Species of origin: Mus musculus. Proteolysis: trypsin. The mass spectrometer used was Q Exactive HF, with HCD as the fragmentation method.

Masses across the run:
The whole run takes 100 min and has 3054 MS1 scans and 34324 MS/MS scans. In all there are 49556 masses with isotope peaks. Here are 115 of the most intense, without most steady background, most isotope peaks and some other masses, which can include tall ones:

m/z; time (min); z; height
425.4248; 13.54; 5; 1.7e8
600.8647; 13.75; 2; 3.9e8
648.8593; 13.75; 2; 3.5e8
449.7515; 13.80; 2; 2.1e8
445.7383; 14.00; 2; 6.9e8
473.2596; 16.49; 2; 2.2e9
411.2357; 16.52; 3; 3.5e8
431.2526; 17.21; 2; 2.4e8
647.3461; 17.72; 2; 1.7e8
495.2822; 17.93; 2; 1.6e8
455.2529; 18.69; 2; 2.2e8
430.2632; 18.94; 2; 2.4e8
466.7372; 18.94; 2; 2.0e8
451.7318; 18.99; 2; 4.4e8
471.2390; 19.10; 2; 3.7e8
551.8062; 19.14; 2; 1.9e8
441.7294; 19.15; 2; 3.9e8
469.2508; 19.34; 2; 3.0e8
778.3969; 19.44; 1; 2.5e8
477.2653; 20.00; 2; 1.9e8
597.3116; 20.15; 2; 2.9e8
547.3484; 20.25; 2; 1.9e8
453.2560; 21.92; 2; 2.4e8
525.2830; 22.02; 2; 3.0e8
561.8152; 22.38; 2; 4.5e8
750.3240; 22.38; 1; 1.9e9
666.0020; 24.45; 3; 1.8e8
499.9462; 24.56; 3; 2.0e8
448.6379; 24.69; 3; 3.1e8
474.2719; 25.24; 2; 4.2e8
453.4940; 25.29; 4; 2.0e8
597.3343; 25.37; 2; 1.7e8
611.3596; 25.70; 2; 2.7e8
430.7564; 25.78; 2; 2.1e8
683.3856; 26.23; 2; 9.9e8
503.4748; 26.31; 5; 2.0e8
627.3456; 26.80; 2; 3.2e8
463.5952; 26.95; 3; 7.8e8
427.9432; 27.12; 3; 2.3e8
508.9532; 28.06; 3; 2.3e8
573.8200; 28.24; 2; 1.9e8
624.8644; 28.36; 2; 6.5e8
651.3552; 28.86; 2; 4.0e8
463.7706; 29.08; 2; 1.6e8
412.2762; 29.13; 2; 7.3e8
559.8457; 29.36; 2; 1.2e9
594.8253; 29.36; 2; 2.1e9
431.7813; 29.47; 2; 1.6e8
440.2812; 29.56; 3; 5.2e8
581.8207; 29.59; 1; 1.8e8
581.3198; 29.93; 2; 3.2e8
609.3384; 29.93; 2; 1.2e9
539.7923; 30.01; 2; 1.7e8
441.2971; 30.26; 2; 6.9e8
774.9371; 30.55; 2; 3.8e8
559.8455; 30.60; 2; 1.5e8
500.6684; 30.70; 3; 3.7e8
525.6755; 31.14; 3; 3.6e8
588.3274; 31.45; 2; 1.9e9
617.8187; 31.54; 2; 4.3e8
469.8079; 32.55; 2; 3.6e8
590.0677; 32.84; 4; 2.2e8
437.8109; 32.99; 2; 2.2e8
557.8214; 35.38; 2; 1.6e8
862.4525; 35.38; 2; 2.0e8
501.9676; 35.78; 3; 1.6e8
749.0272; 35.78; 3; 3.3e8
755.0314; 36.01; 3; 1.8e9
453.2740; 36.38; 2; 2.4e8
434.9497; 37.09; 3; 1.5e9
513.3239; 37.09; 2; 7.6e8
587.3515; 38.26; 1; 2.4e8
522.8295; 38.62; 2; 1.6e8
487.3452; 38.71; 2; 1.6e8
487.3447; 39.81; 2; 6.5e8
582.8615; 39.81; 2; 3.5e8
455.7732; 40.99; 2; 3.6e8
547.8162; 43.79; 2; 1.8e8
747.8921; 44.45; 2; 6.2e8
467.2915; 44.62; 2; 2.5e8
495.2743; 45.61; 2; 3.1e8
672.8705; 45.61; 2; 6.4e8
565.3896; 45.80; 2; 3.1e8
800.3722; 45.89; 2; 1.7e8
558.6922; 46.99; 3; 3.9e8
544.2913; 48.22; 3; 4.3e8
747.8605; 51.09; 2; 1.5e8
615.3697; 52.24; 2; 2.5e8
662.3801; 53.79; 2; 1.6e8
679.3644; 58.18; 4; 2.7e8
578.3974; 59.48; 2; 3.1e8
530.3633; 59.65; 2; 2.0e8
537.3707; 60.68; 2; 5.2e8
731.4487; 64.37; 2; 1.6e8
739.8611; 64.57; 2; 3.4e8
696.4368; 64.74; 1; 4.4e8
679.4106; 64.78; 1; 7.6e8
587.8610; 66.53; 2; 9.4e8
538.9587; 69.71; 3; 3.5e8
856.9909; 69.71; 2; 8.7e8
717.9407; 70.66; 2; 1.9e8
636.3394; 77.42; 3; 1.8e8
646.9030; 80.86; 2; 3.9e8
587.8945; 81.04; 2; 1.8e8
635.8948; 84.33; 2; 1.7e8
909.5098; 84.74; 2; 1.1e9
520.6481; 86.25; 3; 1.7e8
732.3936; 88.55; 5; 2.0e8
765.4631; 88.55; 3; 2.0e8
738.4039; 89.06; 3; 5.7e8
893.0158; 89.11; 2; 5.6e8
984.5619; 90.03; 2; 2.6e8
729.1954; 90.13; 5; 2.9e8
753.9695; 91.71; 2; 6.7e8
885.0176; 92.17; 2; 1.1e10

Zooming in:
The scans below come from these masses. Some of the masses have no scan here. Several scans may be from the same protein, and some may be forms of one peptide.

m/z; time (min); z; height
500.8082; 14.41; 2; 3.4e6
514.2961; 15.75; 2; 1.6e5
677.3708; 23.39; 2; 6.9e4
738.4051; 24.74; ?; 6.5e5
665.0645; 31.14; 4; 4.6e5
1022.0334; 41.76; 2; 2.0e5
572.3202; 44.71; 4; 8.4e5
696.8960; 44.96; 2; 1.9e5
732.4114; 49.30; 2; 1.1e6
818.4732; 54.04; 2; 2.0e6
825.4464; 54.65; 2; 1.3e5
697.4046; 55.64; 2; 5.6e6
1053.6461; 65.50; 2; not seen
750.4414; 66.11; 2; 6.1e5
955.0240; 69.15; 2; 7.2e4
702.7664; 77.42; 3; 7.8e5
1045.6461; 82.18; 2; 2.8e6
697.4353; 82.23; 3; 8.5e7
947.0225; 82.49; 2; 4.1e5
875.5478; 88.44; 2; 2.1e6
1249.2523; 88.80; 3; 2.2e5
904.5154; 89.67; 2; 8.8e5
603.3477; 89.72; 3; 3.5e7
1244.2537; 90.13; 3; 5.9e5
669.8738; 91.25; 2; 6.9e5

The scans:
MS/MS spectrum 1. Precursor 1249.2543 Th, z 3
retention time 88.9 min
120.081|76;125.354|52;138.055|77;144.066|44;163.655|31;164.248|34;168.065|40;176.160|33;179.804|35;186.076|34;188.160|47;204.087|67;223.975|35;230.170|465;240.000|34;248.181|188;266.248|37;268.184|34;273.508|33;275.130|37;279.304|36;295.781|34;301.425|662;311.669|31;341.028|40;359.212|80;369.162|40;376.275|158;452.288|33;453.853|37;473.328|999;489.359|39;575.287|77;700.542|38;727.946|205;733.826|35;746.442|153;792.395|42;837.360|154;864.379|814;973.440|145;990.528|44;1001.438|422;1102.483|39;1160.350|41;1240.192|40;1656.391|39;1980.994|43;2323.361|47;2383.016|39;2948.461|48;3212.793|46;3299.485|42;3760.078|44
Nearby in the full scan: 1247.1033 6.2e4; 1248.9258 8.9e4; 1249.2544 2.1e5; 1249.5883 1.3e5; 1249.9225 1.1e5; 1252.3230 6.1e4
Peptide call: (tmt)-ESESSDHPPM(ox)VSEEDISVGYSTFQDC(cam)LPK(tmt) via the M+1 peak 55%; (tmt)-ESESSDHP(ox)PMVSEEDISVGYSTFQDC(cam)LPK(tmt) via the M+1 peak 15%; (tmt)-ESESSDHPP(ox)MVSEEDISVGYSTFQDC(cam)LPK(tmt) via the M+1 peak 15%
The fragments leave the site open.
Annotated peaks, assuming the first:
ion	m/z
y1+	376.275
y2+	473.328
y4+	746.442
y27+	3299.485
b1+	359.212
b3+	575.287
b6+	864.379
b7+	1001.438
a7+	973.440
immonium F	120.081
whole tag	230.170

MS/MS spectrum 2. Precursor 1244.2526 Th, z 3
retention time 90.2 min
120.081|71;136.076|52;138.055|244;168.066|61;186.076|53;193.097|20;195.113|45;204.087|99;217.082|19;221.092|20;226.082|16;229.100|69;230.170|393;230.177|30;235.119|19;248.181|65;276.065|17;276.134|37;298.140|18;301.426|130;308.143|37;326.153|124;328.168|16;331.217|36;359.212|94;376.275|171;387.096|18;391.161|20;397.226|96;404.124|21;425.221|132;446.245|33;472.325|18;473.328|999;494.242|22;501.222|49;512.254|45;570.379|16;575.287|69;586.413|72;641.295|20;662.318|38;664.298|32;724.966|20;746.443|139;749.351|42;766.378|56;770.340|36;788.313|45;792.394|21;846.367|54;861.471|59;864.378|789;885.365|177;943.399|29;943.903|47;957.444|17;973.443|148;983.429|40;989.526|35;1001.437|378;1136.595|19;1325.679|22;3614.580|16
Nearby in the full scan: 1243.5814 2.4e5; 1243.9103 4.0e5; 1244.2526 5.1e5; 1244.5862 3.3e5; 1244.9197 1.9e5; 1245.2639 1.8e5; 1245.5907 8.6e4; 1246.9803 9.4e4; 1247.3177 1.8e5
Peptide call: (tmt)-ESESSDHPPMVSEEDISVGYSTFQDC(cam)LPK(tmt) via the M+2 peak 99%
Annotated peaks:
ion	m/z
y1+	376.275
y2+	473.328
y3+	586.413
y4+	746.443
y5+	861.471
y6+	989.526
y7+	1136.595
b1+	359.212
b2+	446.245
b3+	575.287
b4+	662.318
b5+	749.351
b6+	864.378
b7+	1001.437
b7++	501.222
b15++	943.399
b6-H2O+	846.367
b7-H2O+	983.429
a1+	331.217
a7+	973.443
internal-GY-CO	193.097
internal-PP	195.113
internal-SE	217.082
internal-GY	221.092
internal-PM	229.100
internal-HP	235.119
internal-DC(cam)	276.065
internal-FQ	276.134
internal-PPM	326.153
internal-PMV	328.168
internal-FQD	391.161
internal-QDC(cam)	404.124
internal-PPMV	425.221
internal-PPMVS	512.254
internal-PPMVSE	641.295
immonium F	120.081
immonium Y	136.076
whole tag	230.170
b15++ isotope	943.903

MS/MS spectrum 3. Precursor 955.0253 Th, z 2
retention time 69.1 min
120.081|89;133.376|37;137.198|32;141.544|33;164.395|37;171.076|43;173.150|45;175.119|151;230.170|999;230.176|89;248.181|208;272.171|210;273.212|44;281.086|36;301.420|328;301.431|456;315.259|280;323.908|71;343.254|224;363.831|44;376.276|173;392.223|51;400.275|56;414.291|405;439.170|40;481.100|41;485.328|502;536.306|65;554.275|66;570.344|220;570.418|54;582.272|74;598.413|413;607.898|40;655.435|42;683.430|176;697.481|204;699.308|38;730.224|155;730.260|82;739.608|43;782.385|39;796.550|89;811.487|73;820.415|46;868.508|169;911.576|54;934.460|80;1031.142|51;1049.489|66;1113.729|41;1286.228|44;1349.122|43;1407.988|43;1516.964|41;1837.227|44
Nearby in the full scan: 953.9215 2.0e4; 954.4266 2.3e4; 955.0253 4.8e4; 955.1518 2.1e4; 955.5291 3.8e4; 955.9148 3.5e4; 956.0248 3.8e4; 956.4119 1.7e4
Peptide call: (tmt)-IAALVVDNGSGM(ox)C(cam)K(tmt) 90%
Annotated peaks:
ion	m/z
y1+	376.276
y2+	536.306
b1+	343.254
b2+	414.291
b3+	485.328
b4+	598.413
b5+	697.481
b6+	796.550
b7+	911.576
y6-CH4SO+	820.415
y7-CH4SO+	934.460
y8-CH4SO+	1049.489
a1+	315.259
a4+	570.418
whole tag	230.170

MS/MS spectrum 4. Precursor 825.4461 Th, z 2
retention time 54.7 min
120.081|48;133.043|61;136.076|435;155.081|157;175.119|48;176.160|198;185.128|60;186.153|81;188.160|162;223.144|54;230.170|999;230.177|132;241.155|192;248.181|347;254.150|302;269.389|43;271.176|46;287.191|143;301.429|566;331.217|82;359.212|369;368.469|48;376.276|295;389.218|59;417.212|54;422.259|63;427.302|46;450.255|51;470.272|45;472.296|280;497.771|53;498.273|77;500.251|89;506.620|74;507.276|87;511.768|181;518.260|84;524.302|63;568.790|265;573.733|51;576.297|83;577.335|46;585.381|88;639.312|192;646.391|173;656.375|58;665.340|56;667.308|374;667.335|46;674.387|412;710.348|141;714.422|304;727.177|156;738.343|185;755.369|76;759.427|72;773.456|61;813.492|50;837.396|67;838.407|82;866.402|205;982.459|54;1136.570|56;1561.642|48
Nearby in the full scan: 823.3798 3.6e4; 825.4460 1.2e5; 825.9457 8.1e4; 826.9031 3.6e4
Peptide call: (tmt)-ELIEVGC(cam)EDK(tmt) 98%
Annotated peaks:
ion	m/z
y1+	376.276
y5+	837.396
b1+	359.212
b2+	472.296
b3+	585.381
b4+	714.422
b5+	813.492
a1+	331.217
immonium C(cam)	133.043
whole tag	230.170

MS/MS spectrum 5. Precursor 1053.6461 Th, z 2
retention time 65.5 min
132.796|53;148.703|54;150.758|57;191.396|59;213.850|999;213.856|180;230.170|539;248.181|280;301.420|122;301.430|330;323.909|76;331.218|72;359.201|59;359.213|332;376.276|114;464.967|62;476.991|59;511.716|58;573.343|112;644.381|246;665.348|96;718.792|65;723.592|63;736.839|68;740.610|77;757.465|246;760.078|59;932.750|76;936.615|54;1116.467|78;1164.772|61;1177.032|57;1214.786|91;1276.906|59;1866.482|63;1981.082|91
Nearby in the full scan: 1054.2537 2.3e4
Peptide call: (tmt)-EITALAPSTM(ox)K(tmt)IK(tmt) 90%
Annotated peaks:
ion	m/z
y1+	376.276
b1+	359.213
b3+	573.343
b4+	644.381
b5+	757.465
y7-CH4SO+	1214.786
a1+	331.218
whole tag	230.170

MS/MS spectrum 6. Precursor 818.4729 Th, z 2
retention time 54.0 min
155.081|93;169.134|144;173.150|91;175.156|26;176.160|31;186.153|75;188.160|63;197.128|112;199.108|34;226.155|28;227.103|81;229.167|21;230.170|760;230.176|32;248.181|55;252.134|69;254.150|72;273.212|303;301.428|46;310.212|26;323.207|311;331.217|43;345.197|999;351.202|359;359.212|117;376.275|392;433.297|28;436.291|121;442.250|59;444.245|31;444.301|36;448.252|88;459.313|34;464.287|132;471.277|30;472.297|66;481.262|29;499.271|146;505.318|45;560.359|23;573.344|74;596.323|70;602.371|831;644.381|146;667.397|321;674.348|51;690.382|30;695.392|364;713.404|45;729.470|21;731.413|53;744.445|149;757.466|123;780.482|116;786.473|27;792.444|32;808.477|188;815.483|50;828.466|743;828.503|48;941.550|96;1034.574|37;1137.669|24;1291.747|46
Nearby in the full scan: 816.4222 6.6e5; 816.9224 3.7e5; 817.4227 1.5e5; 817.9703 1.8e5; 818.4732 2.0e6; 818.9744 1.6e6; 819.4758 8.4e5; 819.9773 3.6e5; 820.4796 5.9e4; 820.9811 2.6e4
Peptide call: (tmt)-DPGPVIPEPEK(tmt) 99%
Annotated peaks:
ion	m/z
y1+	376.275
y2+	505.318
y3+	602.371
y4+	731.413
y5+	828.466
y6+	941.550
y6++	471.277
y8+	1137.669
y10+	1291.747
b1+	345.197
b2+	442.250
b3+	499.271
b4+	596.323
b5+	695.392
b6+	808.477
b8+	1034.574
y4-H2O+	713.404
b3-H2O+	481.262
a5+	667.397
a6+	780.482
internal-PG	155.081
internal-PV-CO	169.134
internal-PV	197.128
internal-PE-CO	199.108
internal-PE	227.103
internal-PGP	252.134
internal-GPV	254.150
internal-PVI	310.212
internal-PGPV	351.202
internal-PGPVI	464.287
whole tag	230.170

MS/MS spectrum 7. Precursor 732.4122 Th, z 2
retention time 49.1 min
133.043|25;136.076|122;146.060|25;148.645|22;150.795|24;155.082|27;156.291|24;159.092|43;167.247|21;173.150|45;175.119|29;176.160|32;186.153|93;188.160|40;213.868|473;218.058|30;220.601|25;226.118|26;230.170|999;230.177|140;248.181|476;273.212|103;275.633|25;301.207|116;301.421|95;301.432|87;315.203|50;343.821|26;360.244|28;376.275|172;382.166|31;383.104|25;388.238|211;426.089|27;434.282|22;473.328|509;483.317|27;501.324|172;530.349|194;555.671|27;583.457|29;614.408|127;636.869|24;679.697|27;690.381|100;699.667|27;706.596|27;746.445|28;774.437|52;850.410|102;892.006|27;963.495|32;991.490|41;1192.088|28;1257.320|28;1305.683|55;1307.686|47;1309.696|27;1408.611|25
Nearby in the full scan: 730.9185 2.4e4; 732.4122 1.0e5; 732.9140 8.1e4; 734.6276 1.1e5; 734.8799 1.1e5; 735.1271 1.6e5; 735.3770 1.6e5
Peptide call: (tmt)-ASLLC(cam)C(cam)GPK(tmt) 99%
Annotated peaks:
ion	m/z
y1+	376.275
y2+	473.328
y3+	530.349
y4+	690.381
y5+	850.410
y6+	963.495
b1+	301.207
b2+	388.238
b3+	501.324
b4+	614.408
b5+	774.437
b7+	991.490
b3-H2O+	483.317
a1+	273.212
a2+	360.244
a5+	746.445
immonium C(cam)	133.043
whole tag	230.170

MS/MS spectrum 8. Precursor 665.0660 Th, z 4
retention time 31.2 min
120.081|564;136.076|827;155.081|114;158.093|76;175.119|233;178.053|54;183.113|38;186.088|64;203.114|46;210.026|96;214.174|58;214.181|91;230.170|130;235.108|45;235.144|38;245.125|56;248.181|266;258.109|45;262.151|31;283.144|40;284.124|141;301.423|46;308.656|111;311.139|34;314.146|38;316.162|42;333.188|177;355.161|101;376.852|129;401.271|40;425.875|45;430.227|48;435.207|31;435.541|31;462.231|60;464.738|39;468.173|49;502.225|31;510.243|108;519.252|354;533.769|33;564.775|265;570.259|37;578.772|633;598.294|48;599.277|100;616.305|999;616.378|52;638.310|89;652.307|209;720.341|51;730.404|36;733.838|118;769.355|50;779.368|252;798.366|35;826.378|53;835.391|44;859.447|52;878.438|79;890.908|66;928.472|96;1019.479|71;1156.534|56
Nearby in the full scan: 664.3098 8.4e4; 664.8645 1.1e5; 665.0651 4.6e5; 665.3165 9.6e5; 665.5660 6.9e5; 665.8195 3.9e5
Peptide call: (tmt)-TRENEC(cam)HFYAGGQVYPGEASR 99%
Annotated peaks:
ion	m/z
y1+	175.119
y2+	262.151
y3+	333.188
y4+	462.231
y5+	519.252
y6+	616.305
y6++	308.656
y7+	779.368
y8+	878.438
b4+	730.404
b5+	859.447
b5++	430.227
b6+	1019.479
b6++	510.243
b7+	1156.534
b7++	578.772
b8++	652.307
b8+++	435.207
b9++	733.838
b10++	769.355
b12++	826.378
y1-NH3+	158.093
y2-NH3+	245.125
y3-NH3+	316.162
y5-NH3+	502.225
y6-H2O+	598.294
y6-NH3+	599.277
b7-NH3++	570.259
internal-PG	155.081
internal-GQ	186.088
internal-YA	235.108
internal-GEA	258.109
internal-FY-CO	283.144
internal-PGE	284.124
internal-FY	311.139
internal-AGGQ	314.146
internal-PGEA	355.161
immonium F	120.081
immonium Y	136.076
whole tag	230.170
b8+++ isotope	435.541

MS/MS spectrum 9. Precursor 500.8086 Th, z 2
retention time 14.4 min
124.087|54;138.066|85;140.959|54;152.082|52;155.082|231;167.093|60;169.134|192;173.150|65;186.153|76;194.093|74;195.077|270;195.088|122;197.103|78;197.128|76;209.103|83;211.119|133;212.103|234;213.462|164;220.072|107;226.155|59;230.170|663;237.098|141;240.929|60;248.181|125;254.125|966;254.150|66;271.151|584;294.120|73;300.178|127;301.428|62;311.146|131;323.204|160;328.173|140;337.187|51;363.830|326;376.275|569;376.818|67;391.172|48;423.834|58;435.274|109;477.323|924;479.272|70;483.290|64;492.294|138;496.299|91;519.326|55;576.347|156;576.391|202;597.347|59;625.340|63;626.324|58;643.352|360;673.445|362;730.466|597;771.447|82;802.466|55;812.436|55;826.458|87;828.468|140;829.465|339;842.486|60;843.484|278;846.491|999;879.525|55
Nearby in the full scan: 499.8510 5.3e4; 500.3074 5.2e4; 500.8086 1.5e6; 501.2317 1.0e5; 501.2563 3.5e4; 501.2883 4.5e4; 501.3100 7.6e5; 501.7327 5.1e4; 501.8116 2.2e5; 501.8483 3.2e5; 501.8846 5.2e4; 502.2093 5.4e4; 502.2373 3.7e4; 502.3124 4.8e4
Peptide call: NRGPVTK(tmt) 95%
Annotated peaks:
ion	m/z
y1+	376.275
y2+	477.323
y3+	576.391
y4+	673.445
y5+	730.466
b2+	271.151
b3+	328.173
b6+	625.340
y6-NH3++	435.274
b2-NH3+	254.125
b3-NH3+	311.146
a3+	300.178
a6+	597.347
prec-NH3++	492.294
internal-GP	155.082
internal-PV-CO	169.134
internal-PV	197.128
internal-GPV	254.150
whole tag	230.170

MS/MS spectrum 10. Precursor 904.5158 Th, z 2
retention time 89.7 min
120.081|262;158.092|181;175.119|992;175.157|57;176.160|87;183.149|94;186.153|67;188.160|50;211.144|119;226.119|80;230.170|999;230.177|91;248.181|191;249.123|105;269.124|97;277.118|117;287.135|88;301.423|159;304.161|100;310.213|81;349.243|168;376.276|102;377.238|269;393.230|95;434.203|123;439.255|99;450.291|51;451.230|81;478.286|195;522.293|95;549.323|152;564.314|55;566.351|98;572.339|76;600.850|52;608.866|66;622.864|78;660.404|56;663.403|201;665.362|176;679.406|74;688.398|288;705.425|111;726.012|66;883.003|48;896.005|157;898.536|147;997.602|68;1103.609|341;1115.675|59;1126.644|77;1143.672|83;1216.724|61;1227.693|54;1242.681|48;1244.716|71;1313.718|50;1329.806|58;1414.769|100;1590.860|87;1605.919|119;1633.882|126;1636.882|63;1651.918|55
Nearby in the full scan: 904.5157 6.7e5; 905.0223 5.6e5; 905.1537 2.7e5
Peptide call: (tmt)-FTARPLVETIFER 99%
Annotated peaks:
ion	m/z
y1+	175.119
y2+	304.161
y3+	451.230
y4+	564.314
y5+	665.362
y9+	1103.609
b1+	377.238
b2+	478.286
b3+	549.323
b4+	705.425
b8+	1143.672
b8++	572.339
b9+	1244.716
b9++	622.864
b10++	679.406
y1-NH3+	158.092
y2-NH3+	287.135
y3-NH3+	434.203
y10-NH3+	1242.681
y11-NH3+	1313.718
y12-NH3+	1414.769
b4-NH3+	688.398
b6-NH3+	898.536
b7-NH3+	997.602
b8-NH3+	1126.644
b9-NH3+	1227.693
a1+	349.243
a2+	450.291
a8+	1115.675
a9+	1216.724
prec-NH3++	896.005
internal-PL-CO	183.149
internal-PL	211.144
internal-FE-CO	249.123
internal-FE	277.118
internal-PLV	310.213
internal-PLVE	439.255
immonium F	120.081
whole tag	230.170

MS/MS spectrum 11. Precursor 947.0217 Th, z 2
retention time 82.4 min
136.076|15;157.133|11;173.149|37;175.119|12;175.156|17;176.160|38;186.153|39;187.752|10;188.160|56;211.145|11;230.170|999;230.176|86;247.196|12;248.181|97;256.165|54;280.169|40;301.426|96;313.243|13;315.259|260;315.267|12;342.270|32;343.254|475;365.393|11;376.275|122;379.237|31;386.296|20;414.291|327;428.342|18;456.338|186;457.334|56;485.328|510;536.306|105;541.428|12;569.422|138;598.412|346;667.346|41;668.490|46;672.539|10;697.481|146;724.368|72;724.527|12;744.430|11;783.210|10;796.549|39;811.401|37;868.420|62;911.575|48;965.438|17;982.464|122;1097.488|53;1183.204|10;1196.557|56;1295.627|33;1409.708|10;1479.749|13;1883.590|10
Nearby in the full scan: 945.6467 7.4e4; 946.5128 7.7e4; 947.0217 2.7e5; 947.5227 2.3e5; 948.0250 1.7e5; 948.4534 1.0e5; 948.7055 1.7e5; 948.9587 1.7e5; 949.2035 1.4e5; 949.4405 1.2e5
Relative to scan 3, the neutral mass is about 16.01 Da lighter. Shared peaks include scan 3's b2+, b3+, b4+, b5+, b6+, b7+, y1+ and y2+.
Peptide call: (tmt)-IAALVVDNGSGMC(cam)K(tmt) 99%
Annotated peaks:
ion	m/z
y1+	376.275
y2+	536.306
y3+	667.346
y4+	724.368
y5+	811.401
y6+	868.420
y7+	982.464
y8+	1097.488
y9+	1196.557
y10+	1295.627
y12+	1479.749
b1+	343.254
b2+	414.291
b3+	485.328
b4+	598.412
b5+	697.481
b6+	796.549
b7+	911.575
y7-NH3+	965.438
a1+	315.259
a2+	386.296
a3+	457.334
internal-AAL	256.165
whole tag	230.170

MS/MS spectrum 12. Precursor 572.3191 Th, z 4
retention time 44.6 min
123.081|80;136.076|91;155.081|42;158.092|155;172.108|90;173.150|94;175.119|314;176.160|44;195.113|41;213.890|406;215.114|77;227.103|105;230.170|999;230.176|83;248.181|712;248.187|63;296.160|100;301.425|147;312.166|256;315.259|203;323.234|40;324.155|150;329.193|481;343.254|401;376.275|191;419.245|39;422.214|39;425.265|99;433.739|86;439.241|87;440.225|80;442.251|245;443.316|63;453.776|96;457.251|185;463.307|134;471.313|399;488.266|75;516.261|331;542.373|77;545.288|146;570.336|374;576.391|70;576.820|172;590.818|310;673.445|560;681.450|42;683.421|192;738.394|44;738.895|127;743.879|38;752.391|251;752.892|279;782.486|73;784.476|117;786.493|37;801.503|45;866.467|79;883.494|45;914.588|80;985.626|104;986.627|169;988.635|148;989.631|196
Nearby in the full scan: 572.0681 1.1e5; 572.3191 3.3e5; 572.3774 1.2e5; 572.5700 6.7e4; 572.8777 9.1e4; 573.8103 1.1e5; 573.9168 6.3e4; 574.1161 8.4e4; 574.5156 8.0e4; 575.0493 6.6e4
Peptide call: (tmt)-RREPDEPAPPEVLLQPGR via the M+1 peak 99%
Annotated peaks:
ion	m/z
y1+	175.119
y3+	329.193
y4+	457.251
y5+	570.336
y6+	683.421
y7+	782.486
b2+	542.373
b5+	883.494
b5++	442.251
b8++	590.818
b11++	752.391
y1-NH3+	158.092
y2-NH3+	215.114
y3-NH3+	312.166
y4-H2O+	439.241
y4-NH3+	440.225
b5-NH3+	866.467
b5-NH3++	433.739
b11-NH3++	743.879
internal-PPE	324.155
whole tag	230.170
b11++ isotope	752.892

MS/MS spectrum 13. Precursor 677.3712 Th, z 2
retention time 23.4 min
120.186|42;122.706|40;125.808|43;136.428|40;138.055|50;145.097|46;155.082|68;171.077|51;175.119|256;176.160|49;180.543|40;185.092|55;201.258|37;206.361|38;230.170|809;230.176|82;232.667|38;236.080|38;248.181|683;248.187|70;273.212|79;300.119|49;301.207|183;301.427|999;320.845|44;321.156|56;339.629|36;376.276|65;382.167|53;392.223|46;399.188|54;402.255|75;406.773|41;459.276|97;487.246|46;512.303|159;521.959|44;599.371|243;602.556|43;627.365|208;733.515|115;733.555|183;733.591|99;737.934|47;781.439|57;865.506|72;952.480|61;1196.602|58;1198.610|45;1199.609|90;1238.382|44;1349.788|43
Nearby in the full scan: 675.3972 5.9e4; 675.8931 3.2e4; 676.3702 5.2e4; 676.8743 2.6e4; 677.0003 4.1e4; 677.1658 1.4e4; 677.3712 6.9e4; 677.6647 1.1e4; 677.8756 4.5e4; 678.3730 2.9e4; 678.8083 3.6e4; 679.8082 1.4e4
Peptide call: (tmt)-ATGPAPGPSVDR 99%
Annotated peaks:
ion	m/z
y1+	175.119
y10+	952.480
b1+	301.207
b2+	402.255
b3+	459.276
b5+	627.365
b7+	781.439
a1+	273.212
a5+	599.371
whole tag	230.170

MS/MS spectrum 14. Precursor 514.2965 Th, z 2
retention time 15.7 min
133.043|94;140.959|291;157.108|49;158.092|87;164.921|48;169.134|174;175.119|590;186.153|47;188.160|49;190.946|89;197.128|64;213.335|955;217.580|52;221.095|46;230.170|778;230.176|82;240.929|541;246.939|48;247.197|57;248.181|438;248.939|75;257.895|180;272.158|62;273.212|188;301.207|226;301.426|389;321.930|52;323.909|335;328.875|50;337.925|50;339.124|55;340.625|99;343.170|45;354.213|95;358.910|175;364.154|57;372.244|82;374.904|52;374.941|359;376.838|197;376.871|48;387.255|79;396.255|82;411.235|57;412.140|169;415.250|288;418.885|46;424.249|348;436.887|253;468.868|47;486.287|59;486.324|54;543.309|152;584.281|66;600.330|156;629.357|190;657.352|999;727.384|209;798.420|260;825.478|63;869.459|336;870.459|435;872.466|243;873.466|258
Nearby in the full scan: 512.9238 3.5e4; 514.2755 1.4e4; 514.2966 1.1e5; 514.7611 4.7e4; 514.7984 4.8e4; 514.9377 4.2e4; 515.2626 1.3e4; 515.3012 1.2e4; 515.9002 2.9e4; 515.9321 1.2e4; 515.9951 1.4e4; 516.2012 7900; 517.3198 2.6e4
Peptide call: (tmt)-AAGGGGGPVR 99%
Annotated peaks:
ion	m/z
y1+	175.119
y9+	727.384
b1+	301.207
b2+	372.244
b4+	486.287
b5+	543.309
b6+	600.330
b7+	657.352
y1-H2O+	157.108
y1-NH3+	158.092
y3-NH3+	354.213
y4-NH3+	411.235
a1+	273.212
a7+	629.357
whole tag	230.170

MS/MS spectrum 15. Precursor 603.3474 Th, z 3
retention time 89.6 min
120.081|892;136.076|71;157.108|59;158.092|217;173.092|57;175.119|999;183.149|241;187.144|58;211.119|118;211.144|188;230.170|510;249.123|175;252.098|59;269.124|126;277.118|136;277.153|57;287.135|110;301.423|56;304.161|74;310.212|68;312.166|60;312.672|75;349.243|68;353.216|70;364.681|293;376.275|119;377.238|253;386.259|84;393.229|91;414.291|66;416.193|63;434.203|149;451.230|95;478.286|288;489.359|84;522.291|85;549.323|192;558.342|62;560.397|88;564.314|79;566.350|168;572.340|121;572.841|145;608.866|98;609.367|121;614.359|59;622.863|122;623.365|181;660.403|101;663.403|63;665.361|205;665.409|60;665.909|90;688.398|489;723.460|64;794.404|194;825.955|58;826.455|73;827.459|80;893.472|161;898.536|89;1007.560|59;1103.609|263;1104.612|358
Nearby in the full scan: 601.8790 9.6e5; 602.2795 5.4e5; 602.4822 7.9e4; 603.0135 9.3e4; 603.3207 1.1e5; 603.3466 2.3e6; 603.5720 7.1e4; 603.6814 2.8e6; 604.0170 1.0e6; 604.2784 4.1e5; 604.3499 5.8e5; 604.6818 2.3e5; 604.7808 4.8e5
Same neutral mass as scan 10, in a different charge state and at about the same time. The peaks in common include scan 10's b8++, b9++, y1+, y2+, y3+, y4+, y5+ and y9+.
Peptide call: (tmt)-FTARPLVETIFER 99%
Annotated peaks:
ion	m/z
y1+	175.119
y2+	304.161
y3+	451.230
y4+	564.314
y5+	665.361
y6+	794.404
y7+	893.472
y9+	1103.609
b1+	377.238
b2+	478.286
b3+	549.323
b4++	353.216
b8++	572.340
b9++	622.863
y1-H2O+	157.108
y1-NH3+	158.092
y2-NH3+	287.135
y3-NH3+	434.203
b4-NH3+	688.398
b5-NH3++	393.229
b6-NH3+	898.536
a1+	349.243
internal-TA	173.092
internal-PL-CO	183.149
internal-PL	211.144
internal-FE-CO	249.123
internal-FE	277.118
internal-PLV	310.212
immonium F	120.081
whole tag	230.170
b8++ isotope	572.841
b9++ isotope	623.365
y9+ isotope	1104.612

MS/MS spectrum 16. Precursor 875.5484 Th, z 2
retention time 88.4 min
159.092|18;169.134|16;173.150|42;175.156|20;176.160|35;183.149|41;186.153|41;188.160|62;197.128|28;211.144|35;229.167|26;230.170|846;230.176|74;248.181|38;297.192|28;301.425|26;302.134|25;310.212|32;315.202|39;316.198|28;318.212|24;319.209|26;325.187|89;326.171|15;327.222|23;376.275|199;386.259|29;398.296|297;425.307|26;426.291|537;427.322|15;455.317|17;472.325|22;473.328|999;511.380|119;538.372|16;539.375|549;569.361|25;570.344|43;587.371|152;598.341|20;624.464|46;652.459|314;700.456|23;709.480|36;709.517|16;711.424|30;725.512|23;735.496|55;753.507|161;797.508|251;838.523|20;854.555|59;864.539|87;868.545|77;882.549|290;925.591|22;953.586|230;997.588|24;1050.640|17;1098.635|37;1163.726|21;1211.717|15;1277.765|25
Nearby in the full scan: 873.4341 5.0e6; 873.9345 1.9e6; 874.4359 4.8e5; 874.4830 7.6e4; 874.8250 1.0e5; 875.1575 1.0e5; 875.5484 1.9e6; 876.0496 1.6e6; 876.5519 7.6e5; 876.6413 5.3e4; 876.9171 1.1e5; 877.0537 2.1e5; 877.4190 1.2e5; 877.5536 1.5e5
Peptide call: (tmt)-PVLLTEAPLNPK(tmt) 99%
Annotated peaks:
ion	m/z
y1+	376.275
y2+	473.328
y3+	587.371
y4+	700.456
y5+	797.508
y6+	868.545
y7+	997.588
y8+	1098.635
y9+	1211.717
b1+	327.222
b2+	426.291
b3+	539.375
b4+	652.459
b5+	753.507
b6+	882.549
b7+	953.586
b8+	1050.640
b9+	1163.726
b10+	1277.765
y2-H2O+	455.317
y3-H2O+	569.361
y3-NH3+	570.344
b5-H2O+	735.496
b6-H2O+	864.539
a2+	398.296
a3+	511.380
a4+	624.464
a5+	725.512
a6+	854.555
a7+	925.591
internal-PL-CO	183.149
internal-PL	211.144
internal-TEA	302.134
internal-PLN	325.187
whole tag	230.170

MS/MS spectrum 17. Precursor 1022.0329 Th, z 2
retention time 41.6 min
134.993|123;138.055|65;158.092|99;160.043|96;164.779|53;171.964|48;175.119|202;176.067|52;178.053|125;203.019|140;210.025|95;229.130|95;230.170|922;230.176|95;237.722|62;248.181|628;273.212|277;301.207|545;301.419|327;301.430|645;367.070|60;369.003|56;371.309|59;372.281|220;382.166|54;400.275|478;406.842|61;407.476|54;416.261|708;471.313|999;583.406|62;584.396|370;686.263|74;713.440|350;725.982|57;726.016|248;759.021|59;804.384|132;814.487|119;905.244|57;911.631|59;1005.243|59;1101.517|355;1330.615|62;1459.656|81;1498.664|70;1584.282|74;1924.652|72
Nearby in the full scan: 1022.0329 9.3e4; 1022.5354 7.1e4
Peptide call: (tmt)-AVAIETQPAQ(deam)GESDAVAR 95%
Annotated peaks:
ion	m/z
y1+	175.119
y4+	416.261
y8+	804.384
y11+	1101.517
y13+	1330.615
y14+	1459.656
b1+	301.207
b2+	400.275
b3+	471.313
b4+	584.396
b5+	713.440
b6+	814.487
y1-NH3+	158.092
y2-NH3+	229.130
a1+	273.212
a2+	372.281
whole tag	230.170

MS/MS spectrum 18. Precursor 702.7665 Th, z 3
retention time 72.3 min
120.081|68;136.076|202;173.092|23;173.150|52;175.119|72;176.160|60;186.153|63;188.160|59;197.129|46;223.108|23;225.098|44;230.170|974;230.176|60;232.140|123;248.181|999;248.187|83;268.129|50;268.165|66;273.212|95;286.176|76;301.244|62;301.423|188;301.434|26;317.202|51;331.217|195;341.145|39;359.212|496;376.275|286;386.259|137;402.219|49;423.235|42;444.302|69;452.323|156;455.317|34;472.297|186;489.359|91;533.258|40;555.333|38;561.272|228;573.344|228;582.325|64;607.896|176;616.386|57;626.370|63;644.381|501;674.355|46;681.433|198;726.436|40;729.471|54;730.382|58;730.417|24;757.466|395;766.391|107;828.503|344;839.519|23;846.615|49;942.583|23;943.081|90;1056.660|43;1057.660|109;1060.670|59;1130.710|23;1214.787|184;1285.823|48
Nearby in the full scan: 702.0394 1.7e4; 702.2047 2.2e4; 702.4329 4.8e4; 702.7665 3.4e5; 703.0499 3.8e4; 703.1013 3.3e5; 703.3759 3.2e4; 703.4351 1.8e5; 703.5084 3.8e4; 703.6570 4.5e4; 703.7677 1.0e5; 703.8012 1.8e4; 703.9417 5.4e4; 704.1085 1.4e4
The same neutral mass as scan 5, in a different charge state, but 7 min later. Recurring here: scan 5's b1+, b3+, b4+, b5+ and y1+.
Peptide call: (tmt)-EITALAPSTM(ox)K(tmt)IK(tmt) 99%
Annotated peaks:
ion	m/z
y1+	376.275
y2+	489.359
y3+	846.615
b1+	359.212
b2+	472.297
b3+	573.344
b4+	644.381
b5+	757.466
b6+	828.503
y7-CH4SO+	1214.787
y8-CH4SO+	1285.823
b3-H2O+	555.333
b4-H2O+	626.370
a1+	331.217
a2+	444.302
a4+	616.386
a5+	729.471
prec-CH4SO+++	681.433
internal-ITA-H2O	268.165
internal-ITA	286.176
whole tag	230.170

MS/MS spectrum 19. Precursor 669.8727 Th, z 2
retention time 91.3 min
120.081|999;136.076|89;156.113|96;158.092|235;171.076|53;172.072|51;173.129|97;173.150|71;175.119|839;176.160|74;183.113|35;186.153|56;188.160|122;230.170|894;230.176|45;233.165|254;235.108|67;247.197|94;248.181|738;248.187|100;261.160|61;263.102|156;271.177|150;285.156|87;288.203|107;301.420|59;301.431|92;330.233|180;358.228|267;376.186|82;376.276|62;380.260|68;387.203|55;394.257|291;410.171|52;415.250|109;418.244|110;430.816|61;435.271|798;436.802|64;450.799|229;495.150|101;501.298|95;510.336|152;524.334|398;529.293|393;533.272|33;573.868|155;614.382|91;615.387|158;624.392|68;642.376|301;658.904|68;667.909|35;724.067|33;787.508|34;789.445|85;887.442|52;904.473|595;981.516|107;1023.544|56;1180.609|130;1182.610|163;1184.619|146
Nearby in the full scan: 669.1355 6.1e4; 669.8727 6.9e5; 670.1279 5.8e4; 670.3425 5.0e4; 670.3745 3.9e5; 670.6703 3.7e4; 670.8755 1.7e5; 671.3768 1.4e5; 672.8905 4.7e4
Peptide call: (tmt)-QGNLFDFLR 99%
Annotated peaks:
ion	m/z
y1+	175.119
y2+	288.203
y3+	435.271
y8+	981.516
b1+	358.228
b2+	415.250
b3+	529.293
b4+	642.376
b5+	789.445
b6+	904.473
y1-NH3+	158.092
y2-NH3+	271.177
y3-NH3+	418.244
y4-NH3+	533.272
b6-NH3+	887.442
a1+	330.233
a3+	501.298
a4+	614.382
internal-GN	172.072
internal-LF-CO	233.165
internal-FD-CO	235.108
internal-LF	261.160
internal-FD	263.102
internal-GNL	285.156
internal-LFD	376.186
internal-FDF	410.171
immonium F	120.081
whole tag	230.170

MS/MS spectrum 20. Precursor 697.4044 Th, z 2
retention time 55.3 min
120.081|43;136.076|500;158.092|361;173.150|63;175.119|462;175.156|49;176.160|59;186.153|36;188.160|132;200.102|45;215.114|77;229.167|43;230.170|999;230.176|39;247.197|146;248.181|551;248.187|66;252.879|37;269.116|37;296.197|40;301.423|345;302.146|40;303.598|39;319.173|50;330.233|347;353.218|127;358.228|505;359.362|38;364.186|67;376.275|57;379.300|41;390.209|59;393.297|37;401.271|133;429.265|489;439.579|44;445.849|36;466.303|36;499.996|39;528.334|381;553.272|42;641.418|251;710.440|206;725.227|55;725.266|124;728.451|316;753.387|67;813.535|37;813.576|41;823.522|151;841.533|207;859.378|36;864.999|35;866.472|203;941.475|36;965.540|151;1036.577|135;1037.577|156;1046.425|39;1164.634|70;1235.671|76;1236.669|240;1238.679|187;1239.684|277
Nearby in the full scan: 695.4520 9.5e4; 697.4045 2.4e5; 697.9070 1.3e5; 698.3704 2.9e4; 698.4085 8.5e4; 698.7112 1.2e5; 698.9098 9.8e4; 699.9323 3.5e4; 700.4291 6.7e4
Peptide call: (tmt)-QAVLSLYASGR 99%
Annotated peaks:
ion	m/z
y1+	175.119
y3+	319.173
y4+	390.209
y5+	553.272
y7+	753.387
y8+	866.472
y9+	965.540
y10+	1036.577
b1+	358.228
b2+	429.265
b3+	528.334
b4+	641.418
b5+	728.451
b6+	841.533
y1-NH3+	158.092
y2-NH3+	215.114
y3-NH3+	302.146
b5-H2O+	710.440
b6-H2O+	823.522
a1+	330.233
a2+	401.271
a6+	813.535
internal-SLY	364.186
immonium Y	136.076
whole tag	230.170
y10+ isotope	1037.577

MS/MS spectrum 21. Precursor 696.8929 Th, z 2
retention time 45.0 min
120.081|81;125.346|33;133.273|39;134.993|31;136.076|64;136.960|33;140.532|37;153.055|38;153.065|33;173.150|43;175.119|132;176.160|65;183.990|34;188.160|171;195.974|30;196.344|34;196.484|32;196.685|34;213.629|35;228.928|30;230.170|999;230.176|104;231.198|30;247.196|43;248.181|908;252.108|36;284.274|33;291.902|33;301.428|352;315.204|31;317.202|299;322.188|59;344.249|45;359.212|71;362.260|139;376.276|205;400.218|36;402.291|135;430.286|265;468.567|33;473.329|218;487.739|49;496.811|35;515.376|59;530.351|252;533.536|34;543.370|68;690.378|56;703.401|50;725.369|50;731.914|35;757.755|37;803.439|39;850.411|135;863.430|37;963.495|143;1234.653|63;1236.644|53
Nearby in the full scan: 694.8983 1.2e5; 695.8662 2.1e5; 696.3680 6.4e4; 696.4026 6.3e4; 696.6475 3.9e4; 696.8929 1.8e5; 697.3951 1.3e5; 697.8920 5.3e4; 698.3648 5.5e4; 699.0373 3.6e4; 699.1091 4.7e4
Relative to scan 7, the neutral mass is about 71.04 Da lighter. Recurring here: that scan's y1+, y2+, y3+, y4+, y5+ and y6+. Shifted by that mass: that scan's b2+ to 317.202 (b1+ here), b3+ to 430.286 (b2+ here), b4+ to 543.370 (b3+ here), b5+ to 703.401 (b4+ here).
Peptide call: (tmt)-SLLC(cam)C(cam)GPK(tmt) 99%
Annotated peaks:
ion	m/z
y1+	376.276
y2+	473.329
y3+	530.351
y4+	690.378
y5+	850.411
y6+	963.495
b1+	317.202
b2+	430.286
b3+	543.370
b4+	703.401
b5+	863.430
a2+	402.291
a3+	515.376
whole tag	230.170

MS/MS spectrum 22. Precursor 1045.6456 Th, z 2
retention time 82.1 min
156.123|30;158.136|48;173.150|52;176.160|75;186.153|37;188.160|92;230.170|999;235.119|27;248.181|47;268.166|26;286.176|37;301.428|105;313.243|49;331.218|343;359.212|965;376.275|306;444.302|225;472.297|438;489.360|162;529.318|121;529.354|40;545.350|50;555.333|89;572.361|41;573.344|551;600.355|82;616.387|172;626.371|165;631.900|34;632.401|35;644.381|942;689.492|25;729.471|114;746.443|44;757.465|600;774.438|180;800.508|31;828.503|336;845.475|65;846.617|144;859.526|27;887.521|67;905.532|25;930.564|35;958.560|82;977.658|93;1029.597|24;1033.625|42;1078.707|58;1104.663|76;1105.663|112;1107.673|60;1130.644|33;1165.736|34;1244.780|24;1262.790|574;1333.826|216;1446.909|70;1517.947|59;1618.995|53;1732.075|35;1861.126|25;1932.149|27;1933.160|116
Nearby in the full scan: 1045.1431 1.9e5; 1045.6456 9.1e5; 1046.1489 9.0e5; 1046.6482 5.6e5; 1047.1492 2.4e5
Compared with scan 5, this peptide measures about 16.00 Da lighter. The peaks in common include that scan's b1+, b3+, b4+, b5+ and y1+.
Peptide call: (tmt)-EITALAPSTMK(tmt)IK(tmt) 99%
Annotated peaks:
ion	m/z
y1+	376.275
y2+	489.360
y3+	846.617
y4+	977.658
y5+	1078.707
y6+	1165.736
y7+	1262.790
y7++	631.900
y8+	1333.826
y9+	1446.909
y10+	1517.947
y11+	1618.995
y12+	1732.075
b1+	359.212
b2+	472.297
b3+	573.344
b4+	644.381
b5+	757.465
b6+	828.503
y7-H2O+	1244.780
b3-H2O+	555.333
b4-H2O+	626.371
a1+	331.218
a2+	444.302
a3+	545.350
a4+	616.387
a5+	729.471
a6+	800.508
internal-ITA-H2O	268.166
internal-ITA	286.176
internal-PSTMK(tmt)	774.438
internal-PSTMK(tmt)I	887.521
whole tag	230.170
y7++ isotope	632.401

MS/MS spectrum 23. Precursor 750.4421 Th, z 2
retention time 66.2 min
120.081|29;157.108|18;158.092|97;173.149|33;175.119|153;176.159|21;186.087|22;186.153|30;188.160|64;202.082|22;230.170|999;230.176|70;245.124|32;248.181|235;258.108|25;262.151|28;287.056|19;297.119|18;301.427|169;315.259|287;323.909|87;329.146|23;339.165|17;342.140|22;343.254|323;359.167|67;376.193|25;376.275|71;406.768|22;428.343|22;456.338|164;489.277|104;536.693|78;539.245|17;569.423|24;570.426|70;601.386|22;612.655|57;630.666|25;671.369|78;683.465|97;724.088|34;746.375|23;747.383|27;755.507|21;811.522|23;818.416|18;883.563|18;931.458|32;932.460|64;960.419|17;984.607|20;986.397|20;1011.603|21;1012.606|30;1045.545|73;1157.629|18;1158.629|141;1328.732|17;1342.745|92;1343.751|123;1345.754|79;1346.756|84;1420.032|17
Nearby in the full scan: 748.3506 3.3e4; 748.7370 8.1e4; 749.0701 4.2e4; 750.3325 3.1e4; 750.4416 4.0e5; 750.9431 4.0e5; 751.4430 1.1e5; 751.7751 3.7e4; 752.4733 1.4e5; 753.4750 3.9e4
Peptide call: (tmt)-ILLNAGAEINSR 99%
Annotated peaks:
ion	m/z
y1+	175.119
y2+	262.151
y3+	376.193
y4+	489.277
y7+	746.375
y9+	931.458
y11+	1157.629
b1+	343.254
b2+	456.338
b3+	569.423
b4+	683.465
b6+	811.522
b8+	1011.603
y1-H2O+	157.108
y1-NH3+	158.092
y2-NH3+	245.124
y3-NH3+	359.167
a1+	315.259
a2+	428.343
internal-GAE	258.108
internal-AGAE	329.146
whole tag	230.170

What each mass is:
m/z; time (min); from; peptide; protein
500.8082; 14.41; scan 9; NRGPVTK(tmt); Map6
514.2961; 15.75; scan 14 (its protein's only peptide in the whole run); (tmt)-AAGGGGGPVR; Wdtc1 (rests on one peptide)
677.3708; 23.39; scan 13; (tmt)-ATGPAPGPSVDR; Map6
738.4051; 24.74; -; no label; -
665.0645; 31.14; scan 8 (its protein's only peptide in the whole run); (tmt)-TRENEC(cam)HFYAGGQVYPGEASR; Prdx4 (rests on one peptide)
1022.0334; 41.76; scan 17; (tmt)-AVAIETQPAQ(deam)GESDAVAR; Map6
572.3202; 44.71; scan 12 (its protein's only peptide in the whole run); (tmt)-RREPDEPAPPEVLLQPGR via the M+1 peak; Dennd11 (rests on one peptide)
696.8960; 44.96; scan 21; (tmt)-SLLC(cam)C(cam)GPK(tmt); Rnasek
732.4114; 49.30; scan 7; (tmt)-ASLLC(cam)C(cam)GPK(tmt); Rnasek
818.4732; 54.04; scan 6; (tmt)-DPGPVIPEPEK(tmt); Map6
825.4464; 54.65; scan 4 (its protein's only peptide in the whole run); (tmt)-ELIEVGC(cam)EDK(tmt); Mlh1 (rests on one peptide)
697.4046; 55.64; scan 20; (tmt)-QAVLSLYASGR; Actb (or a close relative)
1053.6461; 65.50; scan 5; (tmt)-EITALAPSTM(ox)K(tmt)IK(tmt); Actb (or a close relative)
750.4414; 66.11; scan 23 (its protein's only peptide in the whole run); (tmt)-ILLNAGAEINSR; Ankrd17 (rests on one peptide)
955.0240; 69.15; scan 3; (tmt)-IAALVVDNGSGM(ox)C(cam)K(tmt); Actb
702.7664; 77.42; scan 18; (tmt)-EITALAPSTM(ox)K(tmt)IK(tmt); Actb (or a close relative)
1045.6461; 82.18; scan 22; (tmt)-EITALAPSTMK(tmt)IK(tmt); Actb (or a close relative)
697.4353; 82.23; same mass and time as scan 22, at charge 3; (tmt)-EITALAPSTMK(tmt)IK(tmt); Actb (or a close relative)
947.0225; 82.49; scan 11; (tmt)-IAALVVDNGSGMC(cam)K(tmt); Actb
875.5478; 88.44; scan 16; (tmt)-PVLLTEAPLNPK(tmt); Actb (or a close relative)
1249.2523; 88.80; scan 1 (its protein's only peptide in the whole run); (tmt)-ESESSDHPPM(ox)VSEEDISVGYSTFQDC(cam)LPK(tmt) via the M+1 peak (site uncertain); Ank2 (rests on one peptide)
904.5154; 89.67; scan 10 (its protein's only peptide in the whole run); (tmt)-FTARPLVETIFER; Kif2a (rests on one peptide)
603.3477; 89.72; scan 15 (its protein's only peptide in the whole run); (tmt)-FTARPLVETIFER; Kif2a (rests on one peptide)
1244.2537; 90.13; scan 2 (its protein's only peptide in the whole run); (tmt)-ESESSDHPPMVSEEDISVGYSTFQDC(cam)LPK(tmt) via the M+2 peak; Ank2 (rests on one peptide)
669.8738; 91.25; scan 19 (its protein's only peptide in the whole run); (tmt)-QGNLFDFLR; Nt5dc2 (rests on one peptide)

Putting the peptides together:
- Scans 3, 5, 11, 16, 18, 20 and 22: 4 peptides of Actin, cytoplasmic 1 (Actb, P60710). These scans cover residues 5-18, 102-113, 137-147 and 316-328 of its 375 residues. 3 of the peptides could also come from a close relative.
- Scans 6, 9, 13 and 17: 4 peptides of Microtubule-associated protein 6 (Map6, Q7TSJ2). These scans cover residues 60-89, 580-586 and 718-728 of its 906 residues.
- Scans 7 and 21: 2 peptides of Ribonuclease kappa (Rnasek, Q8K3C0). These scans cover residues 2-10 of its 98 residues.